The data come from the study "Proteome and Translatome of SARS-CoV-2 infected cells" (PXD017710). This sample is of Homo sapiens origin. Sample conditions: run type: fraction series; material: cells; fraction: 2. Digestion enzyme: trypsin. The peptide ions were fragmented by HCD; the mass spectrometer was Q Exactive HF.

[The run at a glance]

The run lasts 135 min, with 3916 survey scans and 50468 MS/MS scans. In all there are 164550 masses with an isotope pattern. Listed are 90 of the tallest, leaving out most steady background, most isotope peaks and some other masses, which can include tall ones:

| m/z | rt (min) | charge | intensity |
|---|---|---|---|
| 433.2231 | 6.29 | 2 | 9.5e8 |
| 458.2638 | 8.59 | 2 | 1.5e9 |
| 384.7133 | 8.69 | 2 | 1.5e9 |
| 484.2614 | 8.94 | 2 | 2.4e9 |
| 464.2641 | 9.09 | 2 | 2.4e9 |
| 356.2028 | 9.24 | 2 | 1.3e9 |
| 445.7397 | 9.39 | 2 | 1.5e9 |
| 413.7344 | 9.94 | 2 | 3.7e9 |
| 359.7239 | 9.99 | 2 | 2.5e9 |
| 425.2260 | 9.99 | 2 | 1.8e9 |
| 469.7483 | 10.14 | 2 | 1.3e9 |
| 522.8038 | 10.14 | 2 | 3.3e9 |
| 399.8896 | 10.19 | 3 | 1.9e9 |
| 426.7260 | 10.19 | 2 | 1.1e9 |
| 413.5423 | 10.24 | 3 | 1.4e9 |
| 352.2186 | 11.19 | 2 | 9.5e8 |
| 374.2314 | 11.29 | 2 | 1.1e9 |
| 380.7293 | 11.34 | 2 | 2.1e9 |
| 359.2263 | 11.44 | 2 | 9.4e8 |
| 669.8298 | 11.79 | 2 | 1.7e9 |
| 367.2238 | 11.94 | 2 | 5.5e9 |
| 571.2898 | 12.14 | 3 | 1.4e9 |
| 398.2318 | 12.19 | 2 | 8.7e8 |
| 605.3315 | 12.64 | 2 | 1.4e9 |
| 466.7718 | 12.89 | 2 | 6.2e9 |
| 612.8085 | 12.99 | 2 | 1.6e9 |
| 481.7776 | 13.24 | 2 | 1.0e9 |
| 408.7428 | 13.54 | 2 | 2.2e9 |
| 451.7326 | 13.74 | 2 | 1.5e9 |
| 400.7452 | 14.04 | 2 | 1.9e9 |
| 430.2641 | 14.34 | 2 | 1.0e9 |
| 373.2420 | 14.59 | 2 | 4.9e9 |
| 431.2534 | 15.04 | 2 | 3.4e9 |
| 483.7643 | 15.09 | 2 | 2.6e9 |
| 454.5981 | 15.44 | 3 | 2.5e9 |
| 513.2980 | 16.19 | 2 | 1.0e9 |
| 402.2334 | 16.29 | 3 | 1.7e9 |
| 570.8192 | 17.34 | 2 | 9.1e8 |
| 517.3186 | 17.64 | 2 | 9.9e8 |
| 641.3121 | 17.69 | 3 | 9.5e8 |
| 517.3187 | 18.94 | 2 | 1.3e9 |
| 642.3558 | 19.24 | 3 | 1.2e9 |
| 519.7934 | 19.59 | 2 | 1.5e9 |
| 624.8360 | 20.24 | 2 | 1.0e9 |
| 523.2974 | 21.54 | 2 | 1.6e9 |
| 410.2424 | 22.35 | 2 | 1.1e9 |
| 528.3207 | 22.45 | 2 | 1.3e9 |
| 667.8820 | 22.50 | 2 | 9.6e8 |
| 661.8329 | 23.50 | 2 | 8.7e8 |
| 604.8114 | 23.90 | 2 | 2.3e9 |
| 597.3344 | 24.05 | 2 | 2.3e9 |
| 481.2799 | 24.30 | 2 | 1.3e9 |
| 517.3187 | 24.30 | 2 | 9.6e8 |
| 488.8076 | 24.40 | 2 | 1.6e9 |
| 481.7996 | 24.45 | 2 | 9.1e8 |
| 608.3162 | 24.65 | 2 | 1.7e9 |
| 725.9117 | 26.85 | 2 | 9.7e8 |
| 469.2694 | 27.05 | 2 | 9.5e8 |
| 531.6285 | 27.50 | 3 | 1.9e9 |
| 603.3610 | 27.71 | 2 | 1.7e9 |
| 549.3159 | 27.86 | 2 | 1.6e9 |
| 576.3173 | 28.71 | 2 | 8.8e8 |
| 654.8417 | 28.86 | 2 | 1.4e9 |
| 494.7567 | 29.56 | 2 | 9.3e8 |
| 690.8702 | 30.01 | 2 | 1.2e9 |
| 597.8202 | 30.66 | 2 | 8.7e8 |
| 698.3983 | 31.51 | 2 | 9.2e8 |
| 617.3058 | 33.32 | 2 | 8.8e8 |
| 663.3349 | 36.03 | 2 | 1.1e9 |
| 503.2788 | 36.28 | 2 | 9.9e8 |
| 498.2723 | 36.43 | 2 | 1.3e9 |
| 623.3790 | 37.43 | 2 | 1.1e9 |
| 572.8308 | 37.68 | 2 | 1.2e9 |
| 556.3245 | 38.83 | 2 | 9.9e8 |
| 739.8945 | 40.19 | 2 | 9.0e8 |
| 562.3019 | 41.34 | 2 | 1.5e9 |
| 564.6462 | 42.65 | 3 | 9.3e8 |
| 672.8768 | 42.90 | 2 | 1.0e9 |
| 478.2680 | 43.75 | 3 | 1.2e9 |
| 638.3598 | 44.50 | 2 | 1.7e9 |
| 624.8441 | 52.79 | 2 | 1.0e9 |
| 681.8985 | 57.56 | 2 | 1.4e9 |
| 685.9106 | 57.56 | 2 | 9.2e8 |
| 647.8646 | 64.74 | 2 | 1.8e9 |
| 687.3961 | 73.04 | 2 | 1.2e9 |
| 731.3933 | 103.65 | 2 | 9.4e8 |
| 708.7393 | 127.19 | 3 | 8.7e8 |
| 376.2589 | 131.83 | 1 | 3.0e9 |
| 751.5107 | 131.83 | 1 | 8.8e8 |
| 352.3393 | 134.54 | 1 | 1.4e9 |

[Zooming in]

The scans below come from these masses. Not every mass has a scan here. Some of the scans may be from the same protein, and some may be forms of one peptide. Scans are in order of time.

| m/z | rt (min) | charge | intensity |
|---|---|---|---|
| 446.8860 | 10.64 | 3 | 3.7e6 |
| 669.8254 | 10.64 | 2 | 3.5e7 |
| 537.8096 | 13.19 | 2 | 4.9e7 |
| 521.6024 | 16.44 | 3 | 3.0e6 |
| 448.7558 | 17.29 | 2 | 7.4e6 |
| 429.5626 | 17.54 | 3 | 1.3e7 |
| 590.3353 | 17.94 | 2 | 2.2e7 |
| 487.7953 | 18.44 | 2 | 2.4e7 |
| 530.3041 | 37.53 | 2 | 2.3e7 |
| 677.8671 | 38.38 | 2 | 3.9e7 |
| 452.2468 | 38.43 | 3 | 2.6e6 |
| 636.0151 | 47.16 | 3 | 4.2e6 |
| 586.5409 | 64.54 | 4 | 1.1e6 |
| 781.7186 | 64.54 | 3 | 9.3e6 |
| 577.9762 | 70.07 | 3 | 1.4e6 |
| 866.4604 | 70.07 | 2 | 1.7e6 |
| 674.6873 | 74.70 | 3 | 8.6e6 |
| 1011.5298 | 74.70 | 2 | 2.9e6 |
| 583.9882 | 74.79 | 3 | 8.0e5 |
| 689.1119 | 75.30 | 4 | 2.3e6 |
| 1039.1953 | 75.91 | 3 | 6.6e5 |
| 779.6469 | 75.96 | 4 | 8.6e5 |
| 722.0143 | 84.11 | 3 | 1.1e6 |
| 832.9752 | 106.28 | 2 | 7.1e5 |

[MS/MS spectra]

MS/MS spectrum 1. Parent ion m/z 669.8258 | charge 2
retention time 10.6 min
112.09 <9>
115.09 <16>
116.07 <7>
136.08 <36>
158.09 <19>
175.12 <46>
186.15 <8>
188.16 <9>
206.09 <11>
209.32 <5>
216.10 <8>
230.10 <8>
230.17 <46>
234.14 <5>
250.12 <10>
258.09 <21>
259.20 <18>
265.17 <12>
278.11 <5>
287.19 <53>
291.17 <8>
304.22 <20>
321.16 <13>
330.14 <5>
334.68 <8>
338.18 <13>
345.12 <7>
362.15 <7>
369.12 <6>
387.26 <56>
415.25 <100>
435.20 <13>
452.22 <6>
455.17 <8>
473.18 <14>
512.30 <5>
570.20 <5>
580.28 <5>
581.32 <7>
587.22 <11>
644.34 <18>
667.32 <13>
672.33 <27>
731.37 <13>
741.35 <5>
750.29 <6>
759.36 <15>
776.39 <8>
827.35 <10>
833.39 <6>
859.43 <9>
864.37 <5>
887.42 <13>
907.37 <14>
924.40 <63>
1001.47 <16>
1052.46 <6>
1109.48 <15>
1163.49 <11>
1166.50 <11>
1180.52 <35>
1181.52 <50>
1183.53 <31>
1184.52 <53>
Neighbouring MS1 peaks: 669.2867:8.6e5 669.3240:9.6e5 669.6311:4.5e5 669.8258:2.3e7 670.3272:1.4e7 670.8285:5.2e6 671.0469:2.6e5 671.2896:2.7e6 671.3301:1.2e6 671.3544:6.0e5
Annotated peaks: y_1 at 175.12, y_2 at 338.18, y_3 at 452.22, y_4 at 580.28, y_5 at 667.32, y_6 at 827.35, y_7 at 924.40, y_8 at 1052.46, b_1 at 287.19, b_2 at 415.25, b_3 at 512.30, b_4 at 672.33, b_5 at 759.36, b_6 at 887.42, b_7 at 1001.47, y_1-NH3 at 158.09, y_2-NH3 at 321.16, y_3-NH3 at 435.20, y_7-NH3 at 907.37, b_5-H2O at 741.35, a_1 at 259.20, a_2 at 387.26, a_4 at 644.34, a_5 at 731.37, a_6 at 859.43, internal SQ at 216.10, internal PC[+57.0215]-CO at 230.10, internal NY-CO at 250.12, internal PC[+57.0215] at 258.09, internal NY at 278.11, internal SQN at 330.14, internal PC[+57.0215]S at 345.12, internal QPC[+57.0215]S at 473.18, internal PC[+57.0215]SQN at 587.22, internal PC[+57.0215]SQNY at 750.29, immonium R-NH3 at 112.09, immonium Y at 136.08, whole tag at 230.17
Possible identities:
* [+229.1629]-GQPC[+57.0215]SQNYR, 0.99
Protein: Inorganic pyrophosphatase 2, mitochondrial (PPA2, Q9H2U2)

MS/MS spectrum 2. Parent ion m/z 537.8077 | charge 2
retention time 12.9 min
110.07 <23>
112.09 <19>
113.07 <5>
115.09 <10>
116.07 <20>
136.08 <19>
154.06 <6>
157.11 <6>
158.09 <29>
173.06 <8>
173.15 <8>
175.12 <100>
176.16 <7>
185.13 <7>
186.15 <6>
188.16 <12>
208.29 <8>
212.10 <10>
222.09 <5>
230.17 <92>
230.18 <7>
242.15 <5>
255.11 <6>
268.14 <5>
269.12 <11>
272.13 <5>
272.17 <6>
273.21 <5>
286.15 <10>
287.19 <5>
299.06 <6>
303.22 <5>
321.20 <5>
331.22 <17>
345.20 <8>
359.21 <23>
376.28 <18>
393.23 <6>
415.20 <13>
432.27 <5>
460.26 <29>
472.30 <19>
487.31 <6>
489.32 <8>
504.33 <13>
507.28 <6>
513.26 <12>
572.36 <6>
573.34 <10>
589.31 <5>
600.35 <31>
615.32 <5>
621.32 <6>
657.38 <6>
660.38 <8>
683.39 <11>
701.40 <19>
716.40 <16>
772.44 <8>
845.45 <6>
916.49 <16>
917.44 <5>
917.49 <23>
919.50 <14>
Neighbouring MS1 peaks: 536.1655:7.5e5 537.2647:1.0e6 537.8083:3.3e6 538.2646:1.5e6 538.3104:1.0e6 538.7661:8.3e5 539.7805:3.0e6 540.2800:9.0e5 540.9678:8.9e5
Annotated peaks: y_1 at 175.12, y_6 at 716.40, b_1 at 359.21, b_2 at 472.30, b_3 at 600.35, b_4 at 701.40, b_5 at 772.44, y_1-H2O at 157.11, y_1-NH3 at 158.09, y_2-NH3 at 286.15, b_4-H2O at 683.39, a_1 at 331.22, a_3 at 572.36, immonium R-NH3 at 112.09, whole tag at 230.17
Possible identities:
* [+229.1629]-ELQTAQR, 0.99
Protein: Integrator complex subunit 1 (INTS1, Q8N201)

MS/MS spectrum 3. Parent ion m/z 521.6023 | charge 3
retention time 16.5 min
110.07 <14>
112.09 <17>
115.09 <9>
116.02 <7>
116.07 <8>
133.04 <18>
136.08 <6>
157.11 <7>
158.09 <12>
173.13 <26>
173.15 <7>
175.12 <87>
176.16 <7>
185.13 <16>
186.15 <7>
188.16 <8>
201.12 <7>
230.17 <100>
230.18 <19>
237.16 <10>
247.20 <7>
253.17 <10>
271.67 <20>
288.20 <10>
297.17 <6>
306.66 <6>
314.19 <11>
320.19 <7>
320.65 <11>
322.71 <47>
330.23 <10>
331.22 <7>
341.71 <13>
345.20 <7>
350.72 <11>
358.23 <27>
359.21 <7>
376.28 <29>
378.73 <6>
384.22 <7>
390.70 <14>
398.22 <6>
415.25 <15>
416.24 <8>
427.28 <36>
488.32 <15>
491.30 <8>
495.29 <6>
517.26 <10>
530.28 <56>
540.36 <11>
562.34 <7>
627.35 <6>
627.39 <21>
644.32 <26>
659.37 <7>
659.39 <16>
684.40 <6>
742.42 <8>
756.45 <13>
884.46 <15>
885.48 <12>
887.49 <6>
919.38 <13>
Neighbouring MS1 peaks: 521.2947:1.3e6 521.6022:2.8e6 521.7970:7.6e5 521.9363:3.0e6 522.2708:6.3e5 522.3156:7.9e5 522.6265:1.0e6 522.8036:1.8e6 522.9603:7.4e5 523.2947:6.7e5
Annotated peaks: y_1 at 175.12, y_2 at 331.22, y_5²⁺ at 322.71, y_8²⁺ at 517.26, b_1 at 358.23, b_2 at 415.25, b_3 at 530.28, b_4 at 644.32, b_6 at 919.38, y_1-H2O at 157.11, y_1-NH3 at 158.09, y_2-NH3 at 314.19, y_3-NH3 at 427.28, y_4-NH3 at 540.36, y_5-NH3 at 627.39, y_6-NH3 at 742.42, b_2-NH3 at 398.22, a_1 at 330.23, internal SI-CO at 173.13, internal SI at 201.12, immonium R-NH3 at 112.09, immonium C(cam) at 133.04, whole tag at 230.17
Possible identities:
* [+229.1629]-QGDNC[+57.0215]DSIIRR, 0.99
Protein: Leucine--tRNA ligase, cytoplasmic (LARS1, Q9P2J5)

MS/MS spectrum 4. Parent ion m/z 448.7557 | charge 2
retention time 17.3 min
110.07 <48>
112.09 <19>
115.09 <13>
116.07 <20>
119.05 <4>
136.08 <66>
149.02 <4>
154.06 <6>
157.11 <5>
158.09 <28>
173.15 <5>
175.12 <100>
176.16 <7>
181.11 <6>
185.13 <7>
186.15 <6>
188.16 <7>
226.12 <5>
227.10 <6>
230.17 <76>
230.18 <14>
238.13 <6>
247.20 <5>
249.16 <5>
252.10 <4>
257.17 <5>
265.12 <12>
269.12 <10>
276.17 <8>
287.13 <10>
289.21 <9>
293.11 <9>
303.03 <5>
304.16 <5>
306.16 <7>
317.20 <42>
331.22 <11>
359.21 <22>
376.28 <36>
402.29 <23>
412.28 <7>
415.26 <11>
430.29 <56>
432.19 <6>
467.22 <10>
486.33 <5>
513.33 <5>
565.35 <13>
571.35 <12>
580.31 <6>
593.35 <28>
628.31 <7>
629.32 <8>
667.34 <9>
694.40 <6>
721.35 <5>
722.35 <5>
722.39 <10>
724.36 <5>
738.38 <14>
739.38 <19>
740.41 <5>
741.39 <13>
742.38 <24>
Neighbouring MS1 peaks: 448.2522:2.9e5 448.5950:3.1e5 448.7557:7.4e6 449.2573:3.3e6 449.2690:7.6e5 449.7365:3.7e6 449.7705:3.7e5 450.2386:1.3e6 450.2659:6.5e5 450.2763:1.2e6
Annotated peaks: no assignments
Possible identities: unassigned

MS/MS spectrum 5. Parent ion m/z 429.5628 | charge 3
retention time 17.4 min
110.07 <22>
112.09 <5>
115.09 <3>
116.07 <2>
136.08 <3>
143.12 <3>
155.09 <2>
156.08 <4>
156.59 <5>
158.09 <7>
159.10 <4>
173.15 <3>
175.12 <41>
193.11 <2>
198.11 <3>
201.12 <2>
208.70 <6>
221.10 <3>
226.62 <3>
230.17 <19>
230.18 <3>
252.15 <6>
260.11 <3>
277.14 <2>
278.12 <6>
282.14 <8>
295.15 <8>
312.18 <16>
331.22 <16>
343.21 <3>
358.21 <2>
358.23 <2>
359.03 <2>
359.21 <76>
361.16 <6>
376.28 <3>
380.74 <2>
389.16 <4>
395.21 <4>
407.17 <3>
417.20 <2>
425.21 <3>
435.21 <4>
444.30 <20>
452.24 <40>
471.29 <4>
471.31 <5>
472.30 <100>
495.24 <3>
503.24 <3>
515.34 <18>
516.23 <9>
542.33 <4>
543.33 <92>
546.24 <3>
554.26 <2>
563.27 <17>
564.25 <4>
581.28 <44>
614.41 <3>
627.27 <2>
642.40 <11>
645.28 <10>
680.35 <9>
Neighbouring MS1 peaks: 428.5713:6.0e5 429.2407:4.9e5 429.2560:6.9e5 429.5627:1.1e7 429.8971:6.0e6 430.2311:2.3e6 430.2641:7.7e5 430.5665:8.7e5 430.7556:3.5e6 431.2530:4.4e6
Annotated peaks: y_1 at 175.12, y_2 at 312.18, y_2²⁺ at 156.59, y_4 at 516.23, y_5 at 645.28, b_1 at 359.21, b_2 at 472.30, b_3 at 543.33, b_4 at 642.40, y_1-NH3 at 158.09, y_2-NH3 at 295.15, y_3-CH4SO at 395.21, y_4-CH4SO at 452.24, y_5-CH4SO at 581.28, y_5-H2O at 627.27, y_6-CH4SO at 680.35, a_1 at 331.22, a_2 at 444.30, a_3 at 515.34, a_4 at 614.41, immonium H at 110.07, immonium R-NH3 at 112.09, whole tag at 230.17
Possible identities:
* [+229.1629]-ELAVEGM[+15.9949]HR, 0.99
Protein: Leucine--tRNA ligase, cytoplasmic (LARS1, Q9P2J5)

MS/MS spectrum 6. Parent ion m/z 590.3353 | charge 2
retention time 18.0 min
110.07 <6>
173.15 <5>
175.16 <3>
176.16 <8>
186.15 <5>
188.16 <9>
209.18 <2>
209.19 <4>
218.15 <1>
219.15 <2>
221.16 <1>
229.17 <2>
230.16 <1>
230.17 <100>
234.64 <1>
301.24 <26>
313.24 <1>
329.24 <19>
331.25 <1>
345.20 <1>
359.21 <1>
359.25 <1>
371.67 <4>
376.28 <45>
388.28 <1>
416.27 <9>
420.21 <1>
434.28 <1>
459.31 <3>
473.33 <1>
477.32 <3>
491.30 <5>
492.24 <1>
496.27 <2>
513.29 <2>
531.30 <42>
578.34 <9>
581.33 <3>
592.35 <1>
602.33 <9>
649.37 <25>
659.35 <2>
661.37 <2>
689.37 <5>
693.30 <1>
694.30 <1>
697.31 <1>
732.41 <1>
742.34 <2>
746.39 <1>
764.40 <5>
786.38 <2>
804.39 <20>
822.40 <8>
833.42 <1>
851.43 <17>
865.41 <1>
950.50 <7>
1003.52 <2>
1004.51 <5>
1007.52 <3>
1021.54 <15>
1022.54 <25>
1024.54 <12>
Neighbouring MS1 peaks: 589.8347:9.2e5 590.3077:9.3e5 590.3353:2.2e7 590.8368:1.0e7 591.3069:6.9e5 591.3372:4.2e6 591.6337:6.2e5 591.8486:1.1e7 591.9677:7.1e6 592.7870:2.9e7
Annotated peaks: y_1 at 376.28, y_2 at 491.30, y_3 at 578.34, y_4 at 649.37, y_5 at 764.40, y_6 at 851.43, b_1 at 329.24, b_2 at 416.27, b_3 at 531.30, b_4 at 602.33, b_5 at 689.37, b_6 at 804.39, y_1-NH3 at 359.25, y_5-H2O at 746.39, y_6-H2O at 833.42, b_3-H2O at 513.29, b_6-H2O at 786.38, a_1 at 301.24, a_2 at 388.28, a_5 at 661.37, prec-H2O²⁺ at 581.33, whole tag at 230.17
Possible identities:
* [+229.1629]-VSDASDK[+229.1629], 0.99
Protein: Laminin subunit gamma-2 (LAMC2, Q13753)

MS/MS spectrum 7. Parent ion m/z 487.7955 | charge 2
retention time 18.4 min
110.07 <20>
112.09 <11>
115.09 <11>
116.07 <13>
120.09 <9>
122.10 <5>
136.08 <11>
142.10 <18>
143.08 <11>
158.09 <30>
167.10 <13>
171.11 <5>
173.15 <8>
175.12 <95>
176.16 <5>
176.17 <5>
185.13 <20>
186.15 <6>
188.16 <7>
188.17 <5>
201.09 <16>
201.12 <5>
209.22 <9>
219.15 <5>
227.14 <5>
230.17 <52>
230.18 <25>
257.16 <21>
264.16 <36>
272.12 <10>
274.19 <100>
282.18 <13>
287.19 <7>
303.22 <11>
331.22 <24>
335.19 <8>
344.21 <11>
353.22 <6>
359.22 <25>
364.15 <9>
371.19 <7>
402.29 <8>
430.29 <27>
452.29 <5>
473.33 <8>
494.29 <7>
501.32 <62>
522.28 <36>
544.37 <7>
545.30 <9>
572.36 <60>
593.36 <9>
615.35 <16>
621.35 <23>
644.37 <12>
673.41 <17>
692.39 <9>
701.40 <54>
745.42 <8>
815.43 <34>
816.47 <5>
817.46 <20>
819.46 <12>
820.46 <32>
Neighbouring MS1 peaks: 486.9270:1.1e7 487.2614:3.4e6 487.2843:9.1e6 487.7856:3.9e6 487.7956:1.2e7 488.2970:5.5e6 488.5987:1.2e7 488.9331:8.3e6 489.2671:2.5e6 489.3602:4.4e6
Annotated peaks: y_1 at 175.12, y_2 at 274.19, y_5 at 545.30, y_6 at 644.37, b_1 at 331.22, b_2 at 430.29, b_3 at 501.32, b_4 at 572.36, b_5 at 701.40, y_1-NH3 at 158.09, y_2-NH3 at 257.16, a_1 at 303.22, a_2 at 402.29, a_3 at 473.33, a_4 at 544.37, a_5 at 673.41, internal VA at 171.11, internal AE at 201.09, internal AAE at 272.12, internal VAAE at 371.19, immonium R-NH3 at 112.09, whole tag at 230.17
Possible identities:
* [+229.1629]-TVAAEVR, 0.99
Protein: Dedicator of cytokinesis protein 7 (DOCK7, Q96N67) (or a close relative)

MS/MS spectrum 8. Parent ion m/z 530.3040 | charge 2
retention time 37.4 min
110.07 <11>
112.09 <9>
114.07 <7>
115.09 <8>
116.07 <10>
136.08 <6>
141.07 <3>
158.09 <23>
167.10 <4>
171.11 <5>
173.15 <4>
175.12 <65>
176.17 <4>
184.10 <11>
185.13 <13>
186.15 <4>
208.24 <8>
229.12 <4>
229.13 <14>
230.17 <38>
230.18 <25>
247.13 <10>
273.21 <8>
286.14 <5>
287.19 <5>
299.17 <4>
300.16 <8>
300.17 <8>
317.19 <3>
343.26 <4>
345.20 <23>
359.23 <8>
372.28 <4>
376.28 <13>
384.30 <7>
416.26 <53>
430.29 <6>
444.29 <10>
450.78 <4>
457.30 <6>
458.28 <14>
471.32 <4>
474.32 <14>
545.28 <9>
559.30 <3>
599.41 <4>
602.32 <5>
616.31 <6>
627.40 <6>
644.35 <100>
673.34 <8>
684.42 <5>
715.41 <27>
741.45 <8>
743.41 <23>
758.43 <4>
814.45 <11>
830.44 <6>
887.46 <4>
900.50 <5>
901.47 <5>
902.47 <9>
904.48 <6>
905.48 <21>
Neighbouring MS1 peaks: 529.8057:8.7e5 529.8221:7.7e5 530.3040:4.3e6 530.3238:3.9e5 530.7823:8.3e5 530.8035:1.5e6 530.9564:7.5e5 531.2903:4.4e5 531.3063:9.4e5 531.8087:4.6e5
Annotated peaks: y_1 at 175.12, y_3 at 317.19, y_4 at 416.26, y_6 at 602.32, y_7 at 715.41, b_1 at 345.20, b_2 at 458.28, b_4 at 644.35, b_5 at 743.41, b_6 at 814.45, y_1-NH3 at 158.09, y_2-NH3 at 229.13, y_3-NH3 at 300.17, a_2 at 430.29, internal VA at 171.11, internal LA at 185.13, internal ADV at 286.14, internal LAD at 300.16, immonium R-NH3 at 112.09, whole tag at 230.17
Possible identities:
* [+229.1629]-DLADVAAR, 0.99
Protein: Methylthioribose-1-phosphate isomerase (MRI1, Q9BV20)

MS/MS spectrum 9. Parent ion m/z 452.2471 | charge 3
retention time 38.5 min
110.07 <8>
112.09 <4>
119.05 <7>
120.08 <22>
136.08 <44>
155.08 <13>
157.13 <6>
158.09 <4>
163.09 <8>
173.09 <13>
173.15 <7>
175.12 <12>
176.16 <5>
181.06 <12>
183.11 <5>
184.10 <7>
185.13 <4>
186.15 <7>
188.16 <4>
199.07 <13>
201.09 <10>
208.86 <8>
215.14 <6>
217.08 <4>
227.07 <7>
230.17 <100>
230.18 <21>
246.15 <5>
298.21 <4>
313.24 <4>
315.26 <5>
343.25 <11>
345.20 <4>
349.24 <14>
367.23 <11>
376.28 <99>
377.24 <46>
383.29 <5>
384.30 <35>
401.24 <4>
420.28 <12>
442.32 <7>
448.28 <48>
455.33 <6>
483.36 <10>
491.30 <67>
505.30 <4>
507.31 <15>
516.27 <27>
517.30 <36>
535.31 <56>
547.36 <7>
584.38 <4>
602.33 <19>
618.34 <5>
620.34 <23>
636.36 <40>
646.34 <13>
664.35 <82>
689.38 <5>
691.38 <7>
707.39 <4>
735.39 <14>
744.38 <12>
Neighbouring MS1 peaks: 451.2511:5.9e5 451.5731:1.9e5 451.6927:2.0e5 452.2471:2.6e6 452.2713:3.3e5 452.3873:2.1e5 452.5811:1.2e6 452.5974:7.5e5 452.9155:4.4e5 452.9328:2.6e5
Annotated peaks: y_1 at 376.28, y_2 at 491.30, y_2²⁺ at 246.15, y_3 at 620.34, y_4 at 691.38, b_1 at 377.24, b_2 at 448.28, b_3 at 535.31, b_4 at 664.35, b_5 at 735.39, y_3-H2O at 602.33, b_3-H2O at 517.30, b_4-H2O at 646.34, a_1 at 349.24, a_2 at 420.28, a_3 at 507.31, a_4 at 636.36, a_5 at 707.39, internal EA-CO at 173.09, internal SE-H2O at 199.07, internal EA at 201.09, internal SE at 217.08, immonium F at 120.08, whole tag at 230.17
Possible identities:
* [+229.1629]-FASEAEDK[+229.1629], 0.99
Protein: Leucine--tRNA ligase, cytoplasmic (LARS1, Q9P2J5)

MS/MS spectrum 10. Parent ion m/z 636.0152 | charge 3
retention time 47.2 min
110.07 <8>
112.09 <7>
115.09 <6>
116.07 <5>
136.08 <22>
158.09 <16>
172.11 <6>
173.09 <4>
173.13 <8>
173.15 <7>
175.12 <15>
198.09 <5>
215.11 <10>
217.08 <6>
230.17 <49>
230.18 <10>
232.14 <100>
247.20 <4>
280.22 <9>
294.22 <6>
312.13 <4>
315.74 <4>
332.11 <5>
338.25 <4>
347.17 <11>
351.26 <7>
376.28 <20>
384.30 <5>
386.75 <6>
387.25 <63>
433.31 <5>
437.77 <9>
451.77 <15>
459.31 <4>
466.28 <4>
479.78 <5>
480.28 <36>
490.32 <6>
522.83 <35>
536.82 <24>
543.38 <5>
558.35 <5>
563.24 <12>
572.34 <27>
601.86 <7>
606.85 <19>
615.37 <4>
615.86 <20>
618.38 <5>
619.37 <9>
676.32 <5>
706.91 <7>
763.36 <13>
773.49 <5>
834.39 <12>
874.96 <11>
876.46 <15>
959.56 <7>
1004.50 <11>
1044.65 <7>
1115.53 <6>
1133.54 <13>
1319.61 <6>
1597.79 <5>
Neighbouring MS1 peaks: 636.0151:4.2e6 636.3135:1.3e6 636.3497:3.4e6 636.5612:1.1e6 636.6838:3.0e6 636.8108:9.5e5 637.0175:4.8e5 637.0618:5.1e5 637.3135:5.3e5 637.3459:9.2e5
Annotated peaks: y_1 at 175.12, y_2 at 232.14, y_3 at 347.17, y_5 at 563.24, y_6 at 676.32, y_7 at 763.36, y_8 at 834.39, y_10 at 1004.50, y_11 at 1133.54, y_13 at 1319.61, b_1²⁺ at 294.22, b_3 at 773.49, b_3²⁺ at 387.25, b_4²⁺ at 451.77, b_5 at 959.56, b_5²⁺ at 480.28, b_6²⁺ at 536.82, b_7²⁺ at 572.34, b_8²⁺ at 615.86, y_1-NH3 at 158.09, y_2-NH3 at 215.11, y_11-H2O at 1115.53, b_8-H2O²⁺ at 606.85, b_10-H2O²⁺ at 706.91, internal SE at 217.08, internal SED at 332.11, immonium R-NH3 at 112.09, whole tag at 230.17
Possible identities:
* [+229.1629]-K[+229.1629]ADEGLASLSEDGR, 0.99
Protein: Gamma-secretase subunit APH-1A (APH1A, Q96BI3)

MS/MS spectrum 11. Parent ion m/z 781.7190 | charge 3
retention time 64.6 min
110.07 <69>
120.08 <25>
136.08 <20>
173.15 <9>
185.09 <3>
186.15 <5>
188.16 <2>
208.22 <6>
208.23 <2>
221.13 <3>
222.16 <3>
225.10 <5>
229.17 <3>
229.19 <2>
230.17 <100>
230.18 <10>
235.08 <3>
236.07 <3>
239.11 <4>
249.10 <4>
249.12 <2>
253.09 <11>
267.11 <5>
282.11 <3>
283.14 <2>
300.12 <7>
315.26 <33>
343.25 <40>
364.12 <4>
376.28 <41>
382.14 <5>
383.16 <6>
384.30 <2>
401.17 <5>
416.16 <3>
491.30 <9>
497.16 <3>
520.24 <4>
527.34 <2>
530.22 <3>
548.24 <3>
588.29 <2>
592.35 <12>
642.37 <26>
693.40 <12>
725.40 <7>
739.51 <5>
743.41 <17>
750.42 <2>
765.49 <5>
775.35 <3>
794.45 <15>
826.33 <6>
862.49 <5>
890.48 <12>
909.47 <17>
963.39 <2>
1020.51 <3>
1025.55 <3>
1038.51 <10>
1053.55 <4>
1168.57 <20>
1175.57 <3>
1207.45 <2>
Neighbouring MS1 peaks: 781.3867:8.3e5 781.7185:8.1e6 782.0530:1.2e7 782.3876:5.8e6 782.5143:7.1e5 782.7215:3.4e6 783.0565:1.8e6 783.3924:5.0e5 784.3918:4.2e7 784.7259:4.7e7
Annotated peaks: y_1 at 376.28, y_2 at 491.30, y_3 at 592.35, y_4 at 693.40, y_5 at 794.45, y_6 at 909.47, y_7 at 1038.51, y_8 at 1175.57, y_8²⁺ at 588.29, b_1 at 343.25, b_3 at 527.34, b_4 at 642.37, b_5 at 743.41, b_6 at 890.48, b_7 at 1053.55, b_8 at 1168.57, b_11²⁺ at 775.35, y_7-H2O at 1020.51, b_5-H2O at 725.40, a_1 at 315.26, a_6 at 862.49, a_7 at 1025.55, internal PS at 185.09, internal TF-CO at 221.13, internal DH-CO at 225.10, internal HE-CO at 239.11, internal HE-H2O at 249.10, internal TF at 249.12, internal DH at 253.09, internal HE at 267.11, internal PSD-H2O at 282.11, internal PSD at 300.12, internal DHE-H2O at 364.12, internal DHE at 382.14, internal PSDT at 401.17, internal YDH at 416.16, internal DHED at 497.16, internal PSDTF at 548.24, immonium H at 110.07, immonium F at 120.08, immonium Y at 136.08, whole tag at 230.17
Possible identities:
* [+229.1629]-IPSDTFYDHEDTTTDK[+229.1629], 0.99
Protein: Dystroglycan 1 (DAG1, Q14118)

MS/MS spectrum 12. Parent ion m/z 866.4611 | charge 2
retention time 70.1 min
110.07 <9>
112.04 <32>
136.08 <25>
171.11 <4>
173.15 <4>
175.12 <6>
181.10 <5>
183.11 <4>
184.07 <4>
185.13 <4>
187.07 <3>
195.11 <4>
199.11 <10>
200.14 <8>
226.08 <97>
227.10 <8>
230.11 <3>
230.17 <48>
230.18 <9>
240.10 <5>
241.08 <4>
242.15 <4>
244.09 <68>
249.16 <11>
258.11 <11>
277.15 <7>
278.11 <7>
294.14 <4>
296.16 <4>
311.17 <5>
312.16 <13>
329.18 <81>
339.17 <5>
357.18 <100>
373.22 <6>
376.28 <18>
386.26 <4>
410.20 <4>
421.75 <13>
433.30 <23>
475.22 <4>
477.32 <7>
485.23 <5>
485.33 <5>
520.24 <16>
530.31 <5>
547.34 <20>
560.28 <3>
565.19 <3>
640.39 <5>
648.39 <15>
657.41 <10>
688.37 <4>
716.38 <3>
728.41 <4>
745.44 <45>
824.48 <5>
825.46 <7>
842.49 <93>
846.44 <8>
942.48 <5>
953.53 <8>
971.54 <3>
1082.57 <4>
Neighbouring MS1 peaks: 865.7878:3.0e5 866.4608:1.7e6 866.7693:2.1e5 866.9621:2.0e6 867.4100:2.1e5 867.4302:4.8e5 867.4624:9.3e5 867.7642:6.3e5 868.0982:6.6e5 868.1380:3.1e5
Annotated peaks: y_1 at 376.28, y_2 at 433.30, y_3 at 547.34, y_4 at 648.39, y_5 at 745.44, y_6 at 842.49, y_6²⁺ at 421.75, y_7 at 971.54, y_10²⁺ at 688.37, b_2 at 244.09, b_3 at 357.18, b_4 at 520.24, y_3-NH3 at 530.31, y_5-NH3 at 728.41, y_6-H2O at 824.48, y_6-NH3 at 825.46, y_7-H2O at 953.53, y_8-NH3 at 1082.57, b_2-H2O at 226.08, b_3-H2O at 339.17, a_3 at 329.18, internal PT-CO at 171.11, internal PT-H2O at 181.10, internal PP at 195.11, internal PT at 199.11, internal EP at 227.10, internal QE-CO at 230.11, internal QE-H2O at 240.10, internal IQ at 242.15, internal IY-CO at 249.16, internal QE at 258.11, internal IY at 277.15, internal PPT at 296.16, internal PPTN at 410.20, immonium Y at 136.08, whole tag at 230.17
Possible identities:
* [+42.0106]-SNIYIQEPPTNGK[+229.1629], 0.99
Protein: Spliceosome-associated protein CWC27 homolog (CWC27, Q6UX04)

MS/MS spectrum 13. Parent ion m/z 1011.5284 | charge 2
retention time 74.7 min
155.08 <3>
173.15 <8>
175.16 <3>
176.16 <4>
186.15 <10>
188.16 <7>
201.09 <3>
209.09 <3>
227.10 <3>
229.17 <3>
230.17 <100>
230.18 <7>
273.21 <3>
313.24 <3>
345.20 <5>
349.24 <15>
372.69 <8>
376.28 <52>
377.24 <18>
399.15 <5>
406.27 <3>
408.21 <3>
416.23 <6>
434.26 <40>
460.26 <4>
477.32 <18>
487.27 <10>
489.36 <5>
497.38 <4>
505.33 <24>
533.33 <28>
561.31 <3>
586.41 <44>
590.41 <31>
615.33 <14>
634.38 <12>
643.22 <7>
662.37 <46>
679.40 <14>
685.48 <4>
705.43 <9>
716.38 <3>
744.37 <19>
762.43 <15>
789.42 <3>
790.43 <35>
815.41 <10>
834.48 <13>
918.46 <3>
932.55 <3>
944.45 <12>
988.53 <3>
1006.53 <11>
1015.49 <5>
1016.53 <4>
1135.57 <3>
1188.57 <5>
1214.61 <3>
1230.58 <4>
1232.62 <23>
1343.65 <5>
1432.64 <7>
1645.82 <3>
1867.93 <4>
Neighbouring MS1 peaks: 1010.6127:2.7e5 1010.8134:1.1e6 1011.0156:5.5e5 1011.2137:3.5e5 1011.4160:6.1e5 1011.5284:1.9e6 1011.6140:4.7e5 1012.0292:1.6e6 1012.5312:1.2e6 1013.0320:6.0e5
Annotated peaks: y_1 at 376.28, y_2 at 477.32, y_3 at 590.41, y_4 at 705.43, y_5 at 834.48, y_7 at 1006.53, y_8 at 1135.57, y_9 at 1232.62, y_13 at 1645.82, b_1 at 377.24, b_2 at 434.26, b_3 at 533.33, b_4 at 662.37, b_5 at 790.43, b_7 at 1016.53, b_9 at 1188.57, b_11 at 1432.64, y_9-H2O at 1214.61, y_10-NH3 at 1343.65, a_1 at 349.24, a_2 at 406.27, a_3 at 505.33, a_4 at 634.38, a_5 at 762.43, a_7 at 988.53, internal PE-H2O at 209.09, internal PE at 227.10, internal PEGD at 399.15, internal PEGDED at 643.22, whole tag at 230.17
Possible identities:
* [+229.1629]-FGVEQPEGDEDLTK[+229.1629], 0.99
Protein: DNA-directed RNA polymerase II subunit RPB1 (POLR2A, P24928)

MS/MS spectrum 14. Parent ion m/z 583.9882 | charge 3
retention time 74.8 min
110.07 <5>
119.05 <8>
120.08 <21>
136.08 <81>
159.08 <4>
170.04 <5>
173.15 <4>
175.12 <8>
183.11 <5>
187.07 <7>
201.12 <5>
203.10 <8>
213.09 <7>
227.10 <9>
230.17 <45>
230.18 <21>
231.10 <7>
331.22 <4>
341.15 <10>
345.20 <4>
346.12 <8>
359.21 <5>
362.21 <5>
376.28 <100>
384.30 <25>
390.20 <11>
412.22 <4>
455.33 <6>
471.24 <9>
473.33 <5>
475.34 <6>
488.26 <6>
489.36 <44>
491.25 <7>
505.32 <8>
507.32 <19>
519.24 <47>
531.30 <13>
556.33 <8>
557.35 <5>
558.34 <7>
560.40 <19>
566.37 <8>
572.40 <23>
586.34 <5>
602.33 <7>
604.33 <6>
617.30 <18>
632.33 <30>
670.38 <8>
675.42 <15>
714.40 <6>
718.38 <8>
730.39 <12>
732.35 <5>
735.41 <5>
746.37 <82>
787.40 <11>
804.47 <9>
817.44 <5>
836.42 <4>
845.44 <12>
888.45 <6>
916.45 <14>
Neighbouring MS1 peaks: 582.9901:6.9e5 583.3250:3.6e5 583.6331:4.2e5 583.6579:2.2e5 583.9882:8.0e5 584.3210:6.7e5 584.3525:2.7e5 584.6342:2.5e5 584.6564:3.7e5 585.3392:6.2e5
Annotated peaks: y_1 at 376.28, y_2 at 489.36, y_3 at 560.40, y_4 at 675.42, y_5 at 804.47, b_1 at 390.20, b_2 at 519.24, b_3 at 632.33, b_4 at 746.37, b_5 at 845.44, a_1 at 362.21, a_2 at 491.25, a_3 at 604.33, a_4 at 718.38, a_5 at 817.44, internal DA-CO at 159.08, internal VT-H2O at 183.11, internal DA at 187.07, internal VT at 201.12, internal TE-CO at 203.10, internal TE-H2O at 213.09, internal TE at 231.10, internal TED at 346.12, whole tag at 230.17
Possible identities:
* [+229.1629]-C[+57.0215]ELNVTEDALK[+229.1629], 0.99
Protein: ATP-dependent clpX-like chaperone, mitochondrial (CLPX, O76031)
Likely co-fragmented peptide: [+229.1629]-TAEAQLAYELQGAR (3+, m/z 583.98): y_1 at 175.12, b_3 at 531.30, b_4 at 602.33, b_5 at 730.39, y_7 at 836.42

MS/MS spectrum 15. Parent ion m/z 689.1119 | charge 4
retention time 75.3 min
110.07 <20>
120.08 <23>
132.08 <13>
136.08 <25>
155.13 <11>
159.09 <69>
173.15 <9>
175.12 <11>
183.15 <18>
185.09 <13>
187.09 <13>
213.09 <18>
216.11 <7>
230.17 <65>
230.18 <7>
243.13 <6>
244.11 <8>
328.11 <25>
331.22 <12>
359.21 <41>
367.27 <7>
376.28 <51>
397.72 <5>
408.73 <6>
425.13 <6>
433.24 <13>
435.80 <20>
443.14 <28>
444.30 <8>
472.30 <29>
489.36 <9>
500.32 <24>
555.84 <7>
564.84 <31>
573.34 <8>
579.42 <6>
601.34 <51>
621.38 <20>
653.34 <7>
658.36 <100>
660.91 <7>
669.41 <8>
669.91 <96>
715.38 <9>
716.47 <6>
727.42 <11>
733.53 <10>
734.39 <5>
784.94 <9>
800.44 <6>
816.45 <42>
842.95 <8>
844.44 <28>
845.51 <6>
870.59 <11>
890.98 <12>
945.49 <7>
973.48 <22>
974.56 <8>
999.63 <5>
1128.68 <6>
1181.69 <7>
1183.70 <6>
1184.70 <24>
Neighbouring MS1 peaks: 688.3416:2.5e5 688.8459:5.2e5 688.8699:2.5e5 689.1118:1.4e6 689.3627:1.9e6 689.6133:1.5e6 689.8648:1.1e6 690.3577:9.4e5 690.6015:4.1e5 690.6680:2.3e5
Annotated peaks: y_1 at 376.28, y_2 at 733.53, y_2²⁺ at 367.27, y_3 at 870.59, y_3²⁺ at 435.80, y_4 at 999.63, y_4²⁺ at 500.32, y_5 at 1128.68, y_5²⁺ at 564.84, y_6²⁺ at 621.38, y_7²⁺ at 669.91, y_8²⁺ at 727.42, y_9²⁺ at 784.94, y_11²⁺ at 890.98, b_1 at 359.21, b_2 at 472.30, b_3 at 601.34, b_4 at 658.36, b_5 at 844.44, b_6 at 973.48, y_5-H2O²⁺ at 555.84, y_7-H2O²⁺ at 660.91, a_1 at 331.22, a_2 at 444.30, a_3 at 573.34, a_5 at 816.45, a_6 at 945.49, internal PD-CO at 185.09, internal PD at 213.09, internal GW-CO at 216.11, internal LE at 243.13, internal GW at 244.11, internal PDD at 328.11, internal PDDD at 443.14, immonium H at 110.07, immonium W at 159.09, whole tag at 230.17
Possible identities:
* [+229.1629]-ELEGWEPDDDPIEEHK[+229.1629]K[+229.1629], 0.99
Protein: Baculoviral IAP repeat-containing protein 5 (BIRC5, O15392)

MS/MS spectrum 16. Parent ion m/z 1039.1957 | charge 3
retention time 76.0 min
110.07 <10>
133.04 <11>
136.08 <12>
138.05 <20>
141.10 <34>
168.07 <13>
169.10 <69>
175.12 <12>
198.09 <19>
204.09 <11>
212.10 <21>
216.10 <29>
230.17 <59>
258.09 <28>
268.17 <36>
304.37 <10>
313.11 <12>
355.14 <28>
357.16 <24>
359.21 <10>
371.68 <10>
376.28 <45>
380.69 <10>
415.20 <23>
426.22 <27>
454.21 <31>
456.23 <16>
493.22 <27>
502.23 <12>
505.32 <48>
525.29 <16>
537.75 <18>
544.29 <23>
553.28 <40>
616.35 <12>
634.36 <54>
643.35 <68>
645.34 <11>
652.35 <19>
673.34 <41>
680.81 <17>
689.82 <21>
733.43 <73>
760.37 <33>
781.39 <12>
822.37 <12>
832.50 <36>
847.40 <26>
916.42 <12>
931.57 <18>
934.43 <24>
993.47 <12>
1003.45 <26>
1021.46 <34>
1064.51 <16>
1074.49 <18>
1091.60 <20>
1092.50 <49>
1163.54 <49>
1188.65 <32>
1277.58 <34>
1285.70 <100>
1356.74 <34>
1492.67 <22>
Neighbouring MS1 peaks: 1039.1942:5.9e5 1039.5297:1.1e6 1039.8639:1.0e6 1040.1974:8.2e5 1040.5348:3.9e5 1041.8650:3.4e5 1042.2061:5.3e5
Annotated peaks: y_1 at 376.28, y_2 at 505.32, y_3 at 634.36, y_4 at 733.43, y_5 at 832.50, y_6 at 931.57, y_7 at 1091.60, y_8 at 1188.65, y_9 at 1285.70, y_9²⁺ at 643.35, y_10 at 1356.74, b_1 at 359.21, b_3 at 544.29, b_4 at 673.34, b_5 at 760.37, b_6 at 847.40, b_7 at 934.43, b_8 at 1021.46, b_9 at 1092.50, b_10 at 1163.54, b_11 at 1277.58, b_13 at 1492.67, y_3-H2O at 616.35, b_7-H2O at 916.42, b_8-H2O at 1003.45, b_9-H2O at 1074.49, a_4 at 645.34, a_8 at 993.47, a_9 at 1064.51, internal PA-CO at 141.10, internal PA at 169.10, internal NT-H2O at 198.09, internal NP at 212.10, internal NT at 216.10, internal PC[+57.0215] at 258.09, internal PAV at 268.17, internal PPC[+57.0215] at 355.14, internal PC[+57.0215]V at 357.16, internal PPC[+57.0215]V at 454.21, internal PC[+57.0215]VV at 456.23, internal PPC[+57.0215]VV at 553.28, internal PPC[+57.0215]VVV at 652.35, immonium C(cam) at 133.04, whole tag at 230.17
Possible identities:
* [+229.1629]-EGQESSSSAANTNPAVAPPC[+57.0215]VVVEEK[+229.1629], 0.99
Protein: Splicing factor, suppressor of white-apricot homolog (SFSWAP, Q12872)

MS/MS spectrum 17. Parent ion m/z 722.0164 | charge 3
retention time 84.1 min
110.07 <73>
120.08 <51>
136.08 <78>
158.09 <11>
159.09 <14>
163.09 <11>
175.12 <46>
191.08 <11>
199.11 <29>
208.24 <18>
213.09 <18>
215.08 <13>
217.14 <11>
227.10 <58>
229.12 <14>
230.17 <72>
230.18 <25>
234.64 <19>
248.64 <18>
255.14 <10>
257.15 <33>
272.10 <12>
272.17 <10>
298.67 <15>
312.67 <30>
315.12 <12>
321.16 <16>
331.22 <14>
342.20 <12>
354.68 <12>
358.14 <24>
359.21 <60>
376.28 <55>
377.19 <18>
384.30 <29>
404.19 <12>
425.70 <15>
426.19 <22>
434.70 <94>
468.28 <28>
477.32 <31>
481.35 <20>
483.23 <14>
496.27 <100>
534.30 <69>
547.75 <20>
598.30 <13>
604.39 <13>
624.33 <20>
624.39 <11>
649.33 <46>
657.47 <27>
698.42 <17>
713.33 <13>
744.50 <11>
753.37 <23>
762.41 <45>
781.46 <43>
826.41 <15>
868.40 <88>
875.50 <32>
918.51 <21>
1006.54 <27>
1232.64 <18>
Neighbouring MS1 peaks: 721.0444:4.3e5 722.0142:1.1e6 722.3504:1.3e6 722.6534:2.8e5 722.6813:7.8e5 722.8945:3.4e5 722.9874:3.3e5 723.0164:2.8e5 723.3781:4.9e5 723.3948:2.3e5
Annotated peaks: y_1 at 175.12, y_4 at 598.30, y_5 at 713.33, y_6 at 826.41, b_1 at 359.21, b_2 at 496.27, b_2²⁺ at 248.64, b_3 at 624.33, b_3²⁺ at 312.67, b_4 at 753.37, b_4²⁺ at 377.19, b_5 at 868.40, b_5²⁺ at 434.70, b_6²⁺ at 483.23, b_7²⁺ at 547.75, y_1-NH3 at 158.09, y_2-NH3 at 321.16, y_4-CH4SO at 534.30, y_5-CH4SO at 649.33, y_6-CH4SO at 762.41, y_7-CH4SO at 875.50, y_8-CH4SO at 1006.54, y_10-CH4SO at 1232.64, b_5-H2O²⁺ at 425.70, b_5-NH3²⁺ at 426.19, a_1 at 331.22, a_2 at 468.28, internal PE-CO at 199.11, internal DP at 213.09, internal PE at 227.10, internal ID at 229.12, internal LID at 342.20, internal PEM at 358.14, immonium H at 110.07, immonium Y at 136.08, whole tag at 230.17
Possible identities:
* [+229.1629]-EHQEDPEMLIDLM[+15.9949]YR, 0.99
Protein: Dedicator of cytokinesis protein 7 (DOCK7, Q96N67) (or a close relative)

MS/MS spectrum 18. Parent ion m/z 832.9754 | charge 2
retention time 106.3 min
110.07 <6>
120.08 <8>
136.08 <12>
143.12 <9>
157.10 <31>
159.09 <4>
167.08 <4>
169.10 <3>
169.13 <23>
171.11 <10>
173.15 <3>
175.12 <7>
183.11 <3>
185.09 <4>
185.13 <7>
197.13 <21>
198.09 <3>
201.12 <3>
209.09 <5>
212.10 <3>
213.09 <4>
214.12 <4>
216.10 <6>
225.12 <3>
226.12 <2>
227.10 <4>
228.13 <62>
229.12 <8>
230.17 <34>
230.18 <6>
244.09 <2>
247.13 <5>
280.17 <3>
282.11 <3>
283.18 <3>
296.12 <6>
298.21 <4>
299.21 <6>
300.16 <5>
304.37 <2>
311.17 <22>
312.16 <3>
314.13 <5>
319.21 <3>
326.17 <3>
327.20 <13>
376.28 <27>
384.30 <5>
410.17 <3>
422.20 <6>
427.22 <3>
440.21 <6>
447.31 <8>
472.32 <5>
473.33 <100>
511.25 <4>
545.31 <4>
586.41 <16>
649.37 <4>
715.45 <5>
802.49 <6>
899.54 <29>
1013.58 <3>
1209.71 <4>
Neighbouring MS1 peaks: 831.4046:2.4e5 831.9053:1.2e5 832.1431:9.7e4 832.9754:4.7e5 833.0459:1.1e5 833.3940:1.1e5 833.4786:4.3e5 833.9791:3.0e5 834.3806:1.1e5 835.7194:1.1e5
Annotated peaks: no assignments
Possible identities: unassigned

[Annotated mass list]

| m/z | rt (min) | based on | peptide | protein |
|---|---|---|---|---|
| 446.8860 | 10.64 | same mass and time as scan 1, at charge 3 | [+229.1629]-GQPC[+57.0215]SQNYR | PPA2 |
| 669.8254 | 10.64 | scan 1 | [+229.1629]-GQPC[+57.0215]SQNYR | PPA2 |
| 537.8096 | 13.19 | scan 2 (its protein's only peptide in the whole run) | [+229.1629]-ELQTAQR | INTS1 (rests on one peptide) |
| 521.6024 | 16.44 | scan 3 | [+229.1629]-QGDNC[+57.0215]DSIIRR | LARS1 |
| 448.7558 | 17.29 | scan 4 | unknown | - |
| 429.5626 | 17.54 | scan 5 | [+229.1629]-ELAVEGM[+15.9949]HR | LARS1 |
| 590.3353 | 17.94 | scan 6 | [+229.1629]-VSDASDK[+229.1629] | LAMC2 |
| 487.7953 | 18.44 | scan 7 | [+229.1629]-TVAAEVR | DOCK7 (or a close relative) |
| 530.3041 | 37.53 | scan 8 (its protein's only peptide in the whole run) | [+229.1629]-DLADVAAR | MRI1 (rests on one peptide) |
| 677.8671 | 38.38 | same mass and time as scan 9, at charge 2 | [+229.1629]-FASEAEDK[+229.1629] | LARS1 |
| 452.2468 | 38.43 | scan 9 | [+229.1629]-FASEAEDK[+229.1629] | LARS1 |
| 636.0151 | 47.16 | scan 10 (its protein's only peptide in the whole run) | [+229.1629]-K[+229.1629]ADEGLASLSEDGR | APH1A (rests on one peptide) |
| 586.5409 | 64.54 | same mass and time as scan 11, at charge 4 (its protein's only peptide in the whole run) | [+229.1629]-IPSDTFYDHEDTTTDK[+229.1629] | DAG1 (rests on one peptide) |
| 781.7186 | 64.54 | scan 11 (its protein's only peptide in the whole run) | [+229.1629]-IPSDTFYDHEDTTTDK[+229.1629] | DAG1 (rests on one peptide) |
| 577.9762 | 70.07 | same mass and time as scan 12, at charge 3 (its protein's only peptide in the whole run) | [+42.0106]-SNIYIQEPPTNGK[+229.1629] | CWC27 (rests on one peptide) |
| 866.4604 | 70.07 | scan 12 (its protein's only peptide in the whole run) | [+42.0106]-SNIYIQEPPTNGK[+229.1629] | CWC27 (rests on one peptide) |
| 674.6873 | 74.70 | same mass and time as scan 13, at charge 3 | [+229.1629]-FGVEQPEGDEDLTK[+229.1629] | POLR2A |
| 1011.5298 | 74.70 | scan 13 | [+229.1629]-FGVEQPEGDEDLTK[+229.1629] | POLR2A |
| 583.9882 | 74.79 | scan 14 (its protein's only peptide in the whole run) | [+229.1629]-C[+57.0215]ELNVTEDALK[+229.1629] | CLPX (rests on one peptide) |
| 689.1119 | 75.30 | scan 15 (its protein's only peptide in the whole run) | [+229.1629]-ELEGWEPDDDPIEEHK[+229.1629]K[+229.1629] | BIRC5 (rests on one peptide) |
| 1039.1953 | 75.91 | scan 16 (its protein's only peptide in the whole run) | [+229.1629]-EGQESSSSAANTNPAVAPPC[+57.0215]VVVEEK[+229.1629] | SFSWAP (rests on one peptide) |
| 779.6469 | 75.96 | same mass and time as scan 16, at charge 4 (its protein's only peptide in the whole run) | [+229.1629]-EGQESSSSAANTNPAVAPPC[+57.0215]VVVEEK[+229.1629] | SFSWAP (rests on one peptide) |
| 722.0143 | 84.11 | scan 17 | [+229.1629]-EHQEDPEMLIDLM[+15.9949]YR | DOCK7 (or a close relative) |
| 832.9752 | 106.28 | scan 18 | unknown | - |

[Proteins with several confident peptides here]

- Scans 3, 5 and 9: 3 peptides of Leucine--tRNA ligase, cytoplasmic (LARS1, Q9P2J5). These scans cover residues 837-845, 1040-1047 and 1089-1099 of its 1176 residues.
- Scans 7 and 17: 2 peptides of Dedicator of cytokinesis protein 7 (DOCK7, Q96N67). These scans cover residues 14-20 and 1661-1675 of its 2140 residues. Each could also come from a close relative.